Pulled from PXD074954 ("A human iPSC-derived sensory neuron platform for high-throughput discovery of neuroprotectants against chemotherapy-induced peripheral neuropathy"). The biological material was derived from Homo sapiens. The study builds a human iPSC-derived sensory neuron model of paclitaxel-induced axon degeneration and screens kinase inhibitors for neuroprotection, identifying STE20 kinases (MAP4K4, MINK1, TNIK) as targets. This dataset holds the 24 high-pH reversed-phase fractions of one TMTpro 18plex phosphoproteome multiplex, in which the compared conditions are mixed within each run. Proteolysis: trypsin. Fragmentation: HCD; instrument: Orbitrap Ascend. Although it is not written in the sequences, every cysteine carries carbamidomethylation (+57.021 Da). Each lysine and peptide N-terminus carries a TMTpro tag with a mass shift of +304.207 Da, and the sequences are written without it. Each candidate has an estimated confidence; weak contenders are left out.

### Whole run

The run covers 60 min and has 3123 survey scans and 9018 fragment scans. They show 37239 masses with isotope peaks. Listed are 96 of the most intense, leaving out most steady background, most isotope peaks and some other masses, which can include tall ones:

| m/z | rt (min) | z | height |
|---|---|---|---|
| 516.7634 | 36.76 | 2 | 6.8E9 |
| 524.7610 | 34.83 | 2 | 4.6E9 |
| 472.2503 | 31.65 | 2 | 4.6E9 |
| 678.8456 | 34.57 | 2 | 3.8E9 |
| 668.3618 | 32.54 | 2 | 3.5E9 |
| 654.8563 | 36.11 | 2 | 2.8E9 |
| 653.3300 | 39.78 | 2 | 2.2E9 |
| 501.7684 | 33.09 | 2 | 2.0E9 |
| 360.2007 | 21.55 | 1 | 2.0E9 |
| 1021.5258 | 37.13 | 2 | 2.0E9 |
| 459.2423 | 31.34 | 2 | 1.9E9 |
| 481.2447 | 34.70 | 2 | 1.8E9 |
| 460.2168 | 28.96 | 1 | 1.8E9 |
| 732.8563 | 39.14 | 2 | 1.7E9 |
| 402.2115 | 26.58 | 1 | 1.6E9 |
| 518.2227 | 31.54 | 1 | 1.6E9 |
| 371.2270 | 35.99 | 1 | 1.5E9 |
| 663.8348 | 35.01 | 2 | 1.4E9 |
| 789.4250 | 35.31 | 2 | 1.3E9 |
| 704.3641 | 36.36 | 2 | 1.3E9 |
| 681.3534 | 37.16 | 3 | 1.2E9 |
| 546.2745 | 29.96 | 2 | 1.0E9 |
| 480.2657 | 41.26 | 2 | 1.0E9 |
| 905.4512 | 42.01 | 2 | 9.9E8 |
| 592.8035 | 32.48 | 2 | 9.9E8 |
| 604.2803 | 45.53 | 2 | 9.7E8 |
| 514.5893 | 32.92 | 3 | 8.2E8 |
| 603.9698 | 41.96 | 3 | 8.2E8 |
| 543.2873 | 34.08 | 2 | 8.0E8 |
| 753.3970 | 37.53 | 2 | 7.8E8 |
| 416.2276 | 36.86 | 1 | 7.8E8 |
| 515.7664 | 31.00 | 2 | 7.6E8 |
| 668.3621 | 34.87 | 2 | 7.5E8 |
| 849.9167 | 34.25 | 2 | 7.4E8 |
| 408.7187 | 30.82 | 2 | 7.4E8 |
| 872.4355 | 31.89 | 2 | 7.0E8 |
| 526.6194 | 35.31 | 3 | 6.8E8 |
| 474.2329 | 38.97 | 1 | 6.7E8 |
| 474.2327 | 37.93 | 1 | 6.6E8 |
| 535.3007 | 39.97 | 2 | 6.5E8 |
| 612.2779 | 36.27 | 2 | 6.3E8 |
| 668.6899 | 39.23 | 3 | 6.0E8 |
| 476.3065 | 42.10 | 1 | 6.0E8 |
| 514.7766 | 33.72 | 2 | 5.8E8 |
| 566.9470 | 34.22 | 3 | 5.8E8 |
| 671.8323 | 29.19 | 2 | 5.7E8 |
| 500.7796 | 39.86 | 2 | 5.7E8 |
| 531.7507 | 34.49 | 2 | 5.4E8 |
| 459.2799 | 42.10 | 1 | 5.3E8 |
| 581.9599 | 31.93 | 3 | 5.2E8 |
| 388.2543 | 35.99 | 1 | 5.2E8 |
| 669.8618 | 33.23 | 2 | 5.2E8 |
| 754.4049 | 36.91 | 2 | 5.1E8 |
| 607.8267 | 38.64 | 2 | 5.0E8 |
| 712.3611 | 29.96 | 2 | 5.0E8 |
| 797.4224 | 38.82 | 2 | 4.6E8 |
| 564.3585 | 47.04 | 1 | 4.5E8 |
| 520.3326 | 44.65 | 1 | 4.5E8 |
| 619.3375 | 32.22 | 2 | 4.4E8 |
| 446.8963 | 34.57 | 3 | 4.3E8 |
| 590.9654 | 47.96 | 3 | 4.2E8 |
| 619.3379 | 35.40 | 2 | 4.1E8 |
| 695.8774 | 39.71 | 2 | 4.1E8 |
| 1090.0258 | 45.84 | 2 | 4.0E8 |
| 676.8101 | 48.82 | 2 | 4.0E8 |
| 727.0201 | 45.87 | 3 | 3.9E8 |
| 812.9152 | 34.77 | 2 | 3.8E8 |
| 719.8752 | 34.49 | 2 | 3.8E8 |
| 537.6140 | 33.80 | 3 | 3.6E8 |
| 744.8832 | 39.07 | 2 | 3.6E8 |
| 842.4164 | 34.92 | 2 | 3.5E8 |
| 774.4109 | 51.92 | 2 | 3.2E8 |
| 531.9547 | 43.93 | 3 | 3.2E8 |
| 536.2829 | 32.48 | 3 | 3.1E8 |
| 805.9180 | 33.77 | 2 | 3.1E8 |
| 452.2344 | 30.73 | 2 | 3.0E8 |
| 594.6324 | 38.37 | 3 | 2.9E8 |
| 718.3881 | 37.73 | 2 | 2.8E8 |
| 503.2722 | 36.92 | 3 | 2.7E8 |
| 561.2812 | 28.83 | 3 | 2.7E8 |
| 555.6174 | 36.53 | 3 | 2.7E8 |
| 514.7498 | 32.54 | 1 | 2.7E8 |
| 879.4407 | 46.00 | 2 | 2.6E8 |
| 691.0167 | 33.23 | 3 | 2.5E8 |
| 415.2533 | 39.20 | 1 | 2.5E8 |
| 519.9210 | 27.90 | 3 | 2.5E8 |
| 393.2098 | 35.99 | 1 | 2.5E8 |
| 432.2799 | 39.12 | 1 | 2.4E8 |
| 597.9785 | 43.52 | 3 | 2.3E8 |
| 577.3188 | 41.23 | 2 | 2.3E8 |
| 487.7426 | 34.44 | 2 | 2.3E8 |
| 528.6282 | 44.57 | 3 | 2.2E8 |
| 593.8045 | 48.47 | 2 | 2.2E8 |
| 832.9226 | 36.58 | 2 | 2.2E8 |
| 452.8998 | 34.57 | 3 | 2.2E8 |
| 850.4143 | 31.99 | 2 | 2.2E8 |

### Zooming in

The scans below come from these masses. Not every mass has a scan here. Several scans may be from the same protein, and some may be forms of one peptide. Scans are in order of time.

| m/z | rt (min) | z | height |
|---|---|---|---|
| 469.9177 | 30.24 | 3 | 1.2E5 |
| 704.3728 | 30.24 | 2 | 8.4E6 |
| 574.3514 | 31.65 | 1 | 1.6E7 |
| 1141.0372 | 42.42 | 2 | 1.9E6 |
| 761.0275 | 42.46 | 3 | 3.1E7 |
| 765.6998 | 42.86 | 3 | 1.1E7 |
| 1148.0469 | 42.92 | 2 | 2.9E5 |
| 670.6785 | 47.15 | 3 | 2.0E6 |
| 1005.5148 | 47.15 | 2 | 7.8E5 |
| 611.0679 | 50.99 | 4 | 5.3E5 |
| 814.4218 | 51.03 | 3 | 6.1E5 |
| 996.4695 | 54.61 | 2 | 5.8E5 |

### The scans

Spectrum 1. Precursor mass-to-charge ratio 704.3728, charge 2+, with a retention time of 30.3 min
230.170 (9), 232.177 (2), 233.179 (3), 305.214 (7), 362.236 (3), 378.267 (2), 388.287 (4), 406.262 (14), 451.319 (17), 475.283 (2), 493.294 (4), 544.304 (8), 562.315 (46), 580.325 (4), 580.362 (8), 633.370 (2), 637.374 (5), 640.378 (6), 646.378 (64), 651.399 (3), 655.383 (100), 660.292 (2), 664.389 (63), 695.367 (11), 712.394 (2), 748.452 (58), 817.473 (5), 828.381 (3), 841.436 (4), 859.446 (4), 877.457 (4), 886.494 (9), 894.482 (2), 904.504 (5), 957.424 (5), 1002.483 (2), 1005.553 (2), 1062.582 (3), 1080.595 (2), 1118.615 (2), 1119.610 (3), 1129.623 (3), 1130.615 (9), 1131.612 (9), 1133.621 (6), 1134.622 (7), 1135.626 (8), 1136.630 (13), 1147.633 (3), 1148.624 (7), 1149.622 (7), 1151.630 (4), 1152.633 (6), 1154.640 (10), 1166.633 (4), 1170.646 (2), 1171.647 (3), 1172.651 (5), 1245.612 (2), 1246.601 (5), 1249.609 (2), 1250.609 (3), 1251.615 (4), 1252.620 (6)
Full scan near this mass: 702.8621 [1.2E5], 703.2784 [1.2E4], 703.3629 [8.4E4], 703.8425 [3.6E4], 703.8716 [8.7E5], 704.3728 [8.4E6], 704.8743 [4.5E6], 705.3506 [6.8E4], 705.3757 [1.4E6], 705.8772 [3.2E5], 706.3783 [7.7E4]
First choice: TSS[+79.9663]PAEK
Estimated probability: 0.99
Protein: Synaptosomal-associated protein 47 (SNAP47, Q5SQN1)
Matched peaks: [(451.319, "y1+ +K"), (580.362, "y2+ +E"), (651.399, "y3+ +A"), (748.452, "y4+ +P"), (1002.483, "y6+ +SS[+79.9663]"), (406.262, "b1+ +T"), (493.294, "b2+ +S"), (660.292, "b3+ +S[+79.9663]"), (828.381, "b5+ +PA"), (957.424, "b6+ +E"), (817.473, "y5-H3PO4+"), (904.504, "y6-H3PO4+"), (475.283, "b2-H2O+"), (562.315, "b3-H3PO4+"), (859.446, "b6-H3PO4+"), (378.267, "a1+"), (655.383, "p-H3PO4++"), (695.367, "p-H2O++"), (305.214, "whole tag")]

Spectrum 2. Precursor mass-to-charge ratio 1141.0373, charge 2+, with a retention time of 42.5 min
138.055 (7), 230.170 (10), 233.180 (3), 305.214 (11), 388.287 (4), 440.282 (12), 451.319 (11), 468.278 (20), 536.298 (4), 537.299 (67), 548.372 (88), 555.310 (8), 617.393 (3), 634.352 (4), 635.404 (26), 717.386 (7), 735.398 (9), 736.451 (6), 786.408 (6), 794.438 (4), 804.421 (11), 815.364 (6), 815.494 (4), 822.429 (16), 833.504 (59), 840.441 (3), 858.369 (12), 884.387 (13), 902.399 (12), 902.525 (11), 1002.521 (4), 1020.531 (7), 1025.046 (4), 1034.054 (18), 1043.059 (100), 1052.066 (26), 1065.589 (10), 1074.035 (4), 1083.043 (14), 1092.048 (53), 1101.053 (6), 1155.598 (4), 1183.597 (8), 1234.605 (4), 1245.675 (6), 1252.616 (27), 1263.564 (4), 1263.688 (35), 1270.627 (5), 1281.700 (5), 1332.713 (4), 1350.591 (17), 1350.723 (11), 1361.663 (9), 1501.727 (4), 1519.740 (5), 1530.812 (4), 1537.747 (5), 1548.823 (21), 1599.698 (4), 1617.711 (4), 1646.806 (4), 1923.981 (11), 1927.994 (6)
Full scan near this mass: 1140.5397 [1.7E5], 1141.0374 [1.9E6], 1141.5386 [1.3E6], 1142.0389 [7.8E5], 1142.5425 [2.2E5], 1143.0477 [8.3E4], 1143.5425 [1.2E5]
First choice: YS[+79.9663]PTSPTYS[+79.9663]PTSPK
Estimated probability: 0.99
Protein: DNA-directed RNA polymerase II subunit RPB1 (POLR2A, P24928)
Matched peaks: [(451.319, "y1+ +K"), (548.372, "y2+ +P"), (635.404, "y3+ +S"), (736.451, "y4+ +T"), (833.504, "y5+ +P"), (1361.663, "y9+"), (1646.806, "y12+ +PTS"), (468.278, "b1+ +Y"), (617.393, "y3-H2O+"), (815.494, "y5-H2O+"), (902.525, "y6-H3PO4+"), (1065.589, "y7-H3PO4+"), (1263.688, "y9-H3PO4+"), (1350.723, "y10-H3PO4+"), (1548.823, "y12-H3PO4+"), (537.299, "b2-H3PO4+"), (634.352, "b3-H3PO4+"), (735.398, "b4-H3PO4+"), (815.364, "b4-H2O+"), (822.429, "b5-H3PO4+"), (902.399, "b5-H2O+"), (1020.531, "b7-H3PO4+"), (1183.597, "b8-H3PO4+"), (1263.564, "b8-H2O+"), (1350.591, "b9-H3PO4+"), (440.282, "a1+"), (1092.048, "p-H3PO4++"), (305.214, "whole tag")]

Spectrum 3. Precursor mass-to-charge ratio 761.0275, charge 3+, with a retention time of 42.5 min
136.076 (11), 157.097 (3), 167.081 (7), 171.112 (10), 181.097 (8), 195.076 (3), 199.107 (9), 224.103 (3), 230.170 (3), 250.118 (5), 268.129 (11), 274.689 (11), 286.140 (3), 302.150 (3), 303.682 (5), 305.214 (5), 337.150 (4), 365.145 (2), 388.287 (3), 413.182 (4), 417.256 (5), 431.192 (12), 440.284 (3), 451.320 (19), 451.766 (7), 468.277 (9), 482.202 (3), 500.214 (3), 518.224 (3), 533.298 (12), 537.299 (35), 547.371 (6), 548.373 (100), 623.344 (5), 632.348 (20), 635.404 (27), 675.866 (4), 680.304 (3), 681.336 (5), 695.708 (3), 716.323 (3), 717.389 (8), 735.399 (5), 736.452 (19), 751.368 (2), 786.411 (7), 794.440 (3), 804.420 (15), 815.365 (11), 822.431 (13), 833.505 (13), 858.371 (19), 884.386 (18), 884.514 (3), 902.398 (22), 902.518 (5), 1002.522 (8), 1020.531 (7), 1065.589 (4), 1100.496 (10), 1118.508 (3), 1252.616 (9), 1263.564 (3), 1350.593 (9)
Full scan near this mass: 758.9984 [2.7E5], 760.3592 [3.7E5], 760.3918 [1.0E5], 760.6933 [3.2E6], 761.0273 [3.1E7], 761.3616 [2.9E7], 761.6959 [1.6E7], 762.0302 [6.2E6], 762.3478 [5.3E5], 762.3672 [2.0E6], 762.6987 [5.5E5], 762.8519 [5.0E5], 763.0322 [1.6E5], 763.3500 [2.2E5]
The same neutral mass as scan 2, in a different charge state and at about the same time. Recurring here: that scan's b1+, y1+, y2+, y3+, y4+ and y5+.
First choice: YS[+79.9663]PTSPTYS[+79.9663]PTSPK
Estimated probability: 0.99
Protein: DNA-directed RNA polymerase II subunit RPB1 (POLR2A, P24928)
Matched peaks: [(451.320, "y1+ +K"), (548.373, "y2+ +P"), (274.689, "y2++"), (635.404, "y3+ +S"), (736.452, "y4+ +T"), (833.505, "y5+ +P"), (417.256, "y5++"), (681.336, "y9++"), (468.277, "b1+ +Y"), (1118.508, "b7+"), (902.518, "y6-H3PO4+"), (451.766, "y6-H3PO4++"), (1065.589, "y7-H3PO4+"), (533.298, "y7-H3PO4++"), (632.348, "y9-H3PO4++"), (675.866, "y10-H3PO4++"), (537.299, "b2-H3PO4+"), (735.399, "b4-H3PO4+"), (815.365, "b4-H2O+"), (822.431, "b5-H3PO4+"), (902.398, "b5-H2O+"), (1020.531, "b7-H3PO4+"), (1100.496, "b7-H2O+"), (1263.564, "b8-H2O+"), (1350.593, "b9-H3PO4+"), (440.284, "a1+"), (171.112, "PT-CO internal"), (181.097, "PT-H2O internal"), (199.107, "PT internal"), (268.129, "PTS-H2O internal"), (286.140, "PTS internal"), (136.076, "imm(Y)"), (305.214, "whole tag")]

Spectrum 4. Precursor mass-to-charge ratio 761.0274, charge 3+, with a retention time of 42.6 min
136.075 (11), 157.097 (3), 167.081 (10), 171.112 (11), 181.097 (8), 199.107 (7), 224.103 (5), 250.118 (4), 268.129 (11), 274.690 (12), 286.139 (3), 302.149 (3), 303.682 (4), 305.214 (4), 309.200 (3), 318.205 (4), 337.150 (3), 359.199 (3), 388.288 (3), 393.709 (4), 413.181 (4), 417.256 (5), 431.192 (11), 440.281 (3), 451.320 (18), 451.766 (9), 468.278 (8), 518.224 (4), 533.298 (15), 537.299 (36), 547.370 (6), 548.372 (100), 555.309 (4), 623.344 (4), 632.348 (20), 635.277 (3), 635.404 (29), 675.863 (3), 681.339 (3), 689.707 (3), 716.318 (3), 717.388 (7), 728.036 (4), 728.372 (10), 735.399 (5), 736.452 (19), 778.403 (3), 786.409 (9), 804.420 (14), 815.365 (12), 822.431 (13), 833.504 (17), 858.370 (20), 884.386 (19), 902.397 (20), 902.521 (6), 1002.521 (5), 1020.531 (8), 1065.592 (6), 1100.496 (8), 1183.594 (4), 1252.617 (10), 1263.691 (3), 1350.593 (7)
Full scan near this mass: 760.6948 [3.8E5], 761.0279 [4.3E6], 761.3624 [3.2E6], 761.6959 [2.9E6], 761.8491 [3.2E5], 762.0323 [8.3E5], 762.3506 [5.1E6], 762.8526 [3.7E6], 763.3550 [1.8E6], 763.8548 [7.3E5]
The same precursor as scan 3 and at about the same time. Shared peaks include scan 3's y1+, y2+, y2++, y3+, y4+, y5+, y5++ and y9++.
First choice: YS[+79.9663]PTSPTYS[+79.9663]PTSPK
Estimated probability: 0.99
Protein: DNA-directed RNA polymerase II subunit RPB1 (POLR2A, P24928)
Matched peaks: [(451.320, "y1+ +K"), (548.372, "y2+ +P"), (274.690, "y2++"), (635.404, "y3+ +S"), (318.205, "y3++"), (736.452, "y4+ +T"), (833.504, "y5+ +P"), (417.256, "y5++"), (681.339, "y9++"), (468.278, "b1+ +Y"), (635.277, "b2+ +S[+79.9663]"), (309.200, "y3-H2O++"), (902.521, "y6-H3PO4+"), (451.766, "y6-H3PO4++"), (1065.592, "y7-H3PO4+"), (533.298, "y7-H3PO4++"), (1263.691, "y9-H3PO4+"), (632.348, "y9-H3PO4++"), (675.863, "y10-H3PO4++"), (537.299, "b2-H3PO4+"), (735.399, "b4-H3PO4+"), (815.365, "b4-H2O+"), (822.431, "b5-H3PO4+"), (902.397, "b5-H2O+"), (1020.531, "b7-H3PO4+"), (1100.496, "b7-H2O+"), (1183.594, "b8-H3PO4+"), (1350.593, "b9-H3PO4+"), (440.281, "a1+"), (728.372, "p-H3PO4+++"), (171.112, "PT-CO internal"), (181.097, "PT-H2O internal"), (199.107, "PT internal"), (268.129, "PTS-H2O internal"), (286.139, "PTS internal"), (136.075, "imm(Y)"), (305.214, "whole tag")]

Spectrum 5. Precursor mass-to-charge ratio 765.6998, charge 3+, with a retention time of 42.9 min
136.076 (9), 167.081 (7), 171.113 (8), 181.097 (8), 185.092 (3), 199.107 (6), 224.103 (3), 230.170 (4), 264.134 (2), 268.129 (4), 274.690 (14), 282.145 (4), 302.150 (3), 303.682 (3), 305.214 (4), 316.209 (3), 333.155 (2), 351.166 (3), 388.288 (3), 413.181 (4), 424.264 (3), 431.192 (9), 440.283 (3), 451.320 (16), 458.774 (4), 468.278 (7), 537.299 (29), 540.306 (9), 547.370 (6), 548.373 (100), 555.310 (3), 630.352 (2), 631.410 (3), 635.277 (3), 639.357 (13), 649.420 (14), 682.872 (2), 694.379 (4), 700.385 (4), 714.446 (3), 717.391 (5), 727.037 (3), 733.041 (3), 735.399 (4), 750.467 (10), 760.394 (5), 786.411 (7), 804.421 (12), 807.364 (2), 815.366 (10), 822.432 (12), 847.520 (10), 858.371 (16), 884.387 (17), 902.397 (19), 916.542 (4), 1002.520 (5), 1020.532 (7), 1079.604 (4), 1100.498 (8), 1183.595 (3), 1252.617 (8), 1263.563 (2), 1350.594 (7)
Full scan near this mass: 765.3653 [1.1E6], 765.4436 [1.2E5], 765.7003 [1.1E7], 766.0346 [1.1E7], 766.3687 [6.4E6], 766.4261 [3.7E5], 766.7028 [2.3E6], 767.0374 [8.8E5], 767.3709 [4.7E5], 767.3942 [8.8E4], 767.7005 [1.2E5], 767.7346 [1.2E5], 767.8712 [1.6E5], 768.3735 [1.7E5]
First choice: YS[+79.9663]PTSPTYS[+79.9663]PTTPK
Estimated probability: 0.98
Protein: DNA-directed RNA polymerase II subunit RPB1 (POLR2A, P24928)
Matched peaks: [(451.320, "y1+ +K"), (548.373, "y2+ +P"), (274.690, "y2++"), (649.420, "y3+ +T"), (750.467, "y4+ +T"), (847.520, "y5+ +P"), (424.264, "y5++"), (468.278, "b1+ +Y"), (635.277, "b2+ +S[+79.9663]"), (631.410, "y3-H2O+"), (316.209, "y3-H2O++"), (916.542, "y6-H3PO4+"), (458.774, "y6-H3PO4++"), (1079.604, "y7-H3PO4+"), (540.306, "y7-H3PO4++"), (639.357, "y9-H3PO4++"), (682.872, "y10-H3PO4++"), (537.299, "b2-H3PO4+"), (735.399, "b4-H3PO4+"), (815.366, "b4-H2O+"), (822.432, "b5-H3PO4+"), (902.397, "b5-H2O+"), (1020.532, "b7-H3PO4+"), (1100.498, "b7-H2O+"), (1183.595, "b8-H3PO4+"), (1263.563, "b8-H2O+"), (1350.594, "b9-H3PO4+"), (440.283, "a1+"), (733.041, "p-H3PO4+++"), (167.081, "SP-H2O internal"), (171.113, "PT-CO internal"), (181.097, "PT-H2O internal"), (185.092, "SP internal"), (199.107, "PT internal"), (136.076, "imm(Y)"), (305.214, "whole tag")]

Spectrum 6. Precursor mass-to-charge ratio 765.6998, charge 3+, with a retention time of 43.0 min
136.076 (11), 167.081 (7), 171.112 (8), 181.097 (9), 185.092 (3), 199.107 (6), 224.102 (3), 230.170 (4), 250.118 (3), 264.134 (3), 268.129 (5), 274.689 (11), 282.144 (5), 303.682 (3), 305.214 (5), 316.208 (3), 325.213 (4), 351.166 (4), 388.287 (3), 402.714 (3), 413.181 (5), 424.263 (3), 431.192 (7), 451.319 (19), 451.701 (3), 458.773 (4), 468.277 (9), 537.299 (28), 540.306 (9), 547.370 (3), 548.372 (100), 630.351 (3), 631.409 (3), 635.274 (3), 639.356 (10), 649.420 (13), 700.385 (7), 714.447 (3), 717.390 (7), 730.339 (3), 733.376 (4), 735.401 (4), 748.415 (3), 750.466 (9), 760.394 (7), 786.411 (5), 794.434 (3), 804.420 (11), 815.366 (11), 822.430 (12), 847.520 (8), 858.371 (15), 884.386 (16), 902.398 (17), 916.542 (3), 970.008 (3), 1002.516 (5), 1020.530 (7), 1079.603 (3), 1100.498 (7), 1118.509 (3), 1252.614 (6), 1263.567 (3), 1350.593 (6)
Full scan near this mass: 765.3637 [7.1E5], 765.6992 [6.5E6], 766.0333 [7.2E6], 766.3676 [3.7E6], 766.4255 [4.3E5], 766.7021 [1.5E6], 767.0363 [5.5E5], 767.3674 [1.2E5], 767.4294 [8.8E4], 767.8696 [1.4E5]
Same precursor as scan 5 and at about the same time. The peaks in common include scan 5's b2+, y1+, y2+, y2++, y3+, y4+, y5+ and y5++.
First choice: YS[+79.9663]PTSPTYS[+79.9663]PTTPK
Estimated probability: 0.99
Protein: DNA-directed RNA polymerase II subunit RPB1 (POLR2A, P24928)
Matched peaks: [(451.319, "y1+ +K"), (548.372, "y2+ +P"), (274.689, "y2++"), (649.420, "y3+ +T"), (325.213, "y3++"), (750.466, "y4+ +T"), (847.520, "y5+ +P"), (424.263, "y5++"), (468.277, "b1+ +Y"), (635.274, "b2+ +S[+79.9663]"), (1118.509, "b7+"), (631.409, "y3-H2O+"), (316.208, "y3-H2O++"), (916.542, "y6-H3PO4+"), (458.773, "y6-H3PO4++"), (1079.603, "y7-H3PO4+"), (540.306, "y7-H3PO4++"), (639.356, "y9-H3PO4++"), (537.299, "b2-H3PO4+"), (735.401, "b4-H3PO4+"), (815.366, "b4-H2O+"), (822.430, "b5-H3PO4+"), (902.398, "b5-H2O+"), (1020.530, "b7-H3PO4+"), (1100.498, "b7-H2O+"), (1263.567, "b8-H2O+"), (1350.593, "b9-H3PO4+"), (167.081, "SP-H2O internal"), (171.112, "PT-CO internal"), (181.097, "PT-H2O internal"), (185.092, "SP internal"), (199.107, "PT internal"), (136.076, "imm(Y)"), (305.214, "whole tag")]

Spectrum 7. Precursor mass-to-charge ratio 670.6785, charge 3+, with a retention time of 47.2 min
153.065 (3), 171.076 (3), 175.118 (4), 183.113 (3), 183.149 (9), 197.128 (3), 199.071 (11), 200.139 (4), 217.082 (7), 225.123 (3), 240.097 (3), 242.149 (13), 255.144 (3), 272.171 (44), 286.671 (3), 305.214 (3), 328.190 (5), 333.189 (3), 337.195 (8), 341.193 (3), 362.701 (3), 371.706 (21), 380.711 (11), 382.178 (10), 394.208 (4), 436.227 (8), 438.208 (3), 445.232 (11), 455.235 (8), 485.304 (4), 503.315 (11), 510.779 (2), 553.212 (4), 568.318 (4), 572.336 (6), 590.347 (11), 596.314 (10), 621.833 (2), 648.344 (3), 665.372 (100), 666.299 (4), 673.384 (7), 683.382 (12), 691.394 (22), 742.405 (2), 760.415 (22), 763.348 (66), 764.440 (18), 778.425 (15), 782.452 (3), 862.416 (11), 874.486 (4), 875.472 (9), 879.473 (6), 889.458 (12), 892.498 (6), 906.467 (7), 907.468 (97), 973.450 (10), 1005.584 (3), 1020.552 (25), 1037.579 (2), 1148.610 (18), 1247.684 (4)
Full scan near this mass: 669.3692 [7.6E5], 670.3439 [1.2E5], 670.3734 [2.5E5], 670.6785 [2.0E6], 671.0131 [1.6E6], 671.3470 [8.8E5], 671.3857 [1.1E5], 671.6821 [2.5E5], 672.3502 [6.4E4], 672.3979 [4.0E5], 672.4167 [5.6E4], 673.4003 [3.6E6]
First choice: PTSTSELQVPINS[+79.9663]PR
Estimated probability: 0.99
Protein: La-related protein 1B (LARP1B, Q659C4)
Matched peaks: [(175.118, "y1+ +R"), (272.171, "y2+ +P"), (553.212, "y4+ +NS[+79.9663]"), (666.299, "y5+ +I"), (763.348, "y6+ +P"), (382.178, "y6++"), (862.416, "y7+ +V"), (503.315, "b2+ +PT"), (590.347, "b3+ +S"), (691.394, "b4+ +T"), (778.425, "b5+ +S"), (907.468, "b6+ +E"), (1020.552, "b7+ +L"), (1148.610, "b8+ +Q"), (1247.684, "b9+ +V"), (255.144, "y2-NH3+"), (341.193, "y3-H3PO4+"), (455.235, "y4-H3PO4+"), (568.318, "y5-H3PO4+"), (665.372, "y6-H3PO4+"), (333.189, "y6-H3PO4++"), (764.440, "y7-H3PO4+"), (892.498, "y8-H3PO4+"), (973.450, "y8-NH3+"), (1005.584, "y9-H3PO4+"), (485.304, "b2-H2O+"), (572.336, "b3-H2O+"), (673.384, "b4-H2O+"), (760.415, "b5-H2O+"), (889.458, "b6-H2O+"), (879.473, "a6+"), (197.128, "VP internal"), (199.071, "SE-H2O internal"), (217.082, "SE internal"), (242.149, "LQ internal"), (305.214, "whole tag")]

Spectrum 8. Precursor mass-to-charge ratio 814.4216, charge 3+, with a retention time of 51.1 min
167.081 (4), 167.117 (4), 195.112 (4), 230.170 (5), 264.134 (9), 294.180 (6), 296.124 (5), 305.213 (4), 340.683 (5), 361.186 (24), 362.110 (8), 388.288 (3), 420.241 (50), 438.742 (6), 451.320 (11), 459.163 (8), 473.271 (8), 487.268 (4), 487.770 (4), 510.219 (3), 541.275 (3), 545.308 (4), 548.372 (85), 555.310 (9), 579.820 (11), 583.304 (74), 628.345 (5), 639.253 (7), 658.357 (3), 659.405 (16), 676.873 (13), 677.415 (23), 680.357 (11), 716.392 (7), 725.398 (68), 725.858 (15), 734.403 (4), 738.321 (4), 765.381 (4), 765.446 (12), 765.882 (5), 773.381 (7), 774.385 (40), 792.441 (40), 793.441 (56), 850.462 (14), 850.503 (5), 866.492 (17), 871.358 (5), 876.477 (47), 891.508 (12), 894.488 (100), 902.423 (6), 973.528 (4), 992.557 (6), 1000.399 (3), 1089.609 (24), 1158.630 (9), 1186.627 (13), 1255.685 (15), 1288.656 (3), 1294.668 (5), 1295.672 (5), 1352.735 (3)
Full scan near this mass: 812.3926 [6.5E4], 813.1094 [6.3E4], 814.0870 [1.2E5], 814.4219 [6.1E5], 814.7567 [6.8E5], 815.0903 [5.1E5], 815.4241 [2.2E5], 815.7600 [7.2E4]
First choice: DYPLTPPPS[+79.9663]PTVDEPK
Estimated probability: 0.99
Protein: Intermembrane lipid transfer protein VPS13D (VPS13D, Q5THJ4)
Matched peaks: [(451.320, "y1+ +K"), (548.372, "y2+ +P"), (677.415, "y3+ +E"), (792.441, "y4+ +D"), (891.508, "y5+ +V"), (992.557, "y6+ +T"), (1089.609, "y7+ +P"), (545.308, "y7++"), (725.858, "y10++ +PPS[+79.9663]"), (774.385, "y11++ +P"), (420.241, "b1+ +D"), (583.304, "b2+ +Y"), (680.357, "b3+ +P"), (793.441, "b4+ +L"), (894.488, "b5+ +T"), (659.405, "y3-H2O+"), (1158.630, "y8-H3PO4+"), (579.820, "y8-H3PO4++"), (1255.685, "y9-H3PO4+"), (628.345, "y9-H3PO4++"), (1352.735, "y10-H3PO4+"), (676.873, "y10-H3PO4++"), (725.398, "y11-H3PO4++"), (765.381, "y11-H2O++"), (876.477, "b5-H2O+"), (973.528, "b6-H2O+"), (555.310, "a2+"), (765.446, "a4+"), (866.492, "a5+"), (167.117, "PP-CO internal"), (195.112, "PP internal"), (362.110, "PPS[+79.9663] internal"), (459.163, "PPPS[+79.9663] internal"), (305.213, "whole tag"), (765.882, "y11-H2O++ M+1")]

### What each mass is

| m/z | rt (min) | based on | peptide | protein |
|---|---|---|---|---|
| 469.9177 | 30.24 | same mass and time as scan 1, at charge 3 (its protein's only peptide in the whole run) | TSS[+79.9663]PAEK | SNAP47 (rests on one peptide) |
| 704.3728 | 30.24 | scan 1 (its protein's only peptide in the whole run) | TSS[+79.9663]PAEK | SNAP47 (rests on one peptide) |
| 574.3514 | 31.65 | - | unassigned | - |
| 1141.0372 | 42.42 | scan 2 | YS[+79.9663]PTSPTYS[+79.9663]PTSPK | POLR2A |
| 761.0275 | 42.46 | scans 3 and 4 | YS[+79.9663]PTSPTYS[+79.9663]PTSPK | POLR2A |
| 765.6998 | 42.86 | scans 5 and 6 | YS[+79.9663]PTSPTYS[+79.9663]PTTPK | POLR2A |
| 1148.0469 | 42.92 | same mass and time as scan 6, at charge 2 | YS[+79.9663]PTSPTYS[+79.9663]PTTPK | POLR2A |
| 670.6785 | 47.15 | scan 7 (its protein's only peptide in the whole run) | PTSTSELQVPINS[+79.9663]PR | LARP1B (rests on one peptide) |
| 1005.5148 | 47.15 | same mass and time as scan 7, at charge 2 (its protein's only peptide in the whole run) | PTSTSELQVPINS[+79.9663]PR | LARP1B (rests on one peptide) |
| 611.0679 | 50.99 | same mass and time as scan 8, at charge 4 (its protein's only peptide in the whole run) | DYPLTPPPS[+79.9663]PTVDEPK | VPS13D (rests on one peptide) |
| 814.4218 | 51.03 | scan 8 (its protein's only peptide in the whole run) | DYPLTPPPS[+79.9663]PTVDEPK | VPS13D (rests on one peptide) |
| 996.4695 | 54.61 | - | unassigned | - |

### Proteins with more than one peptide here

- Scans 2, 3, 4, 5 and 6: 2 peptides of DNA-directed RNA polymerase II subunit RPB1 (POLR2A, P24928). These scans cover residues 1874-1887 and 1909-1922 of its 1970 residues.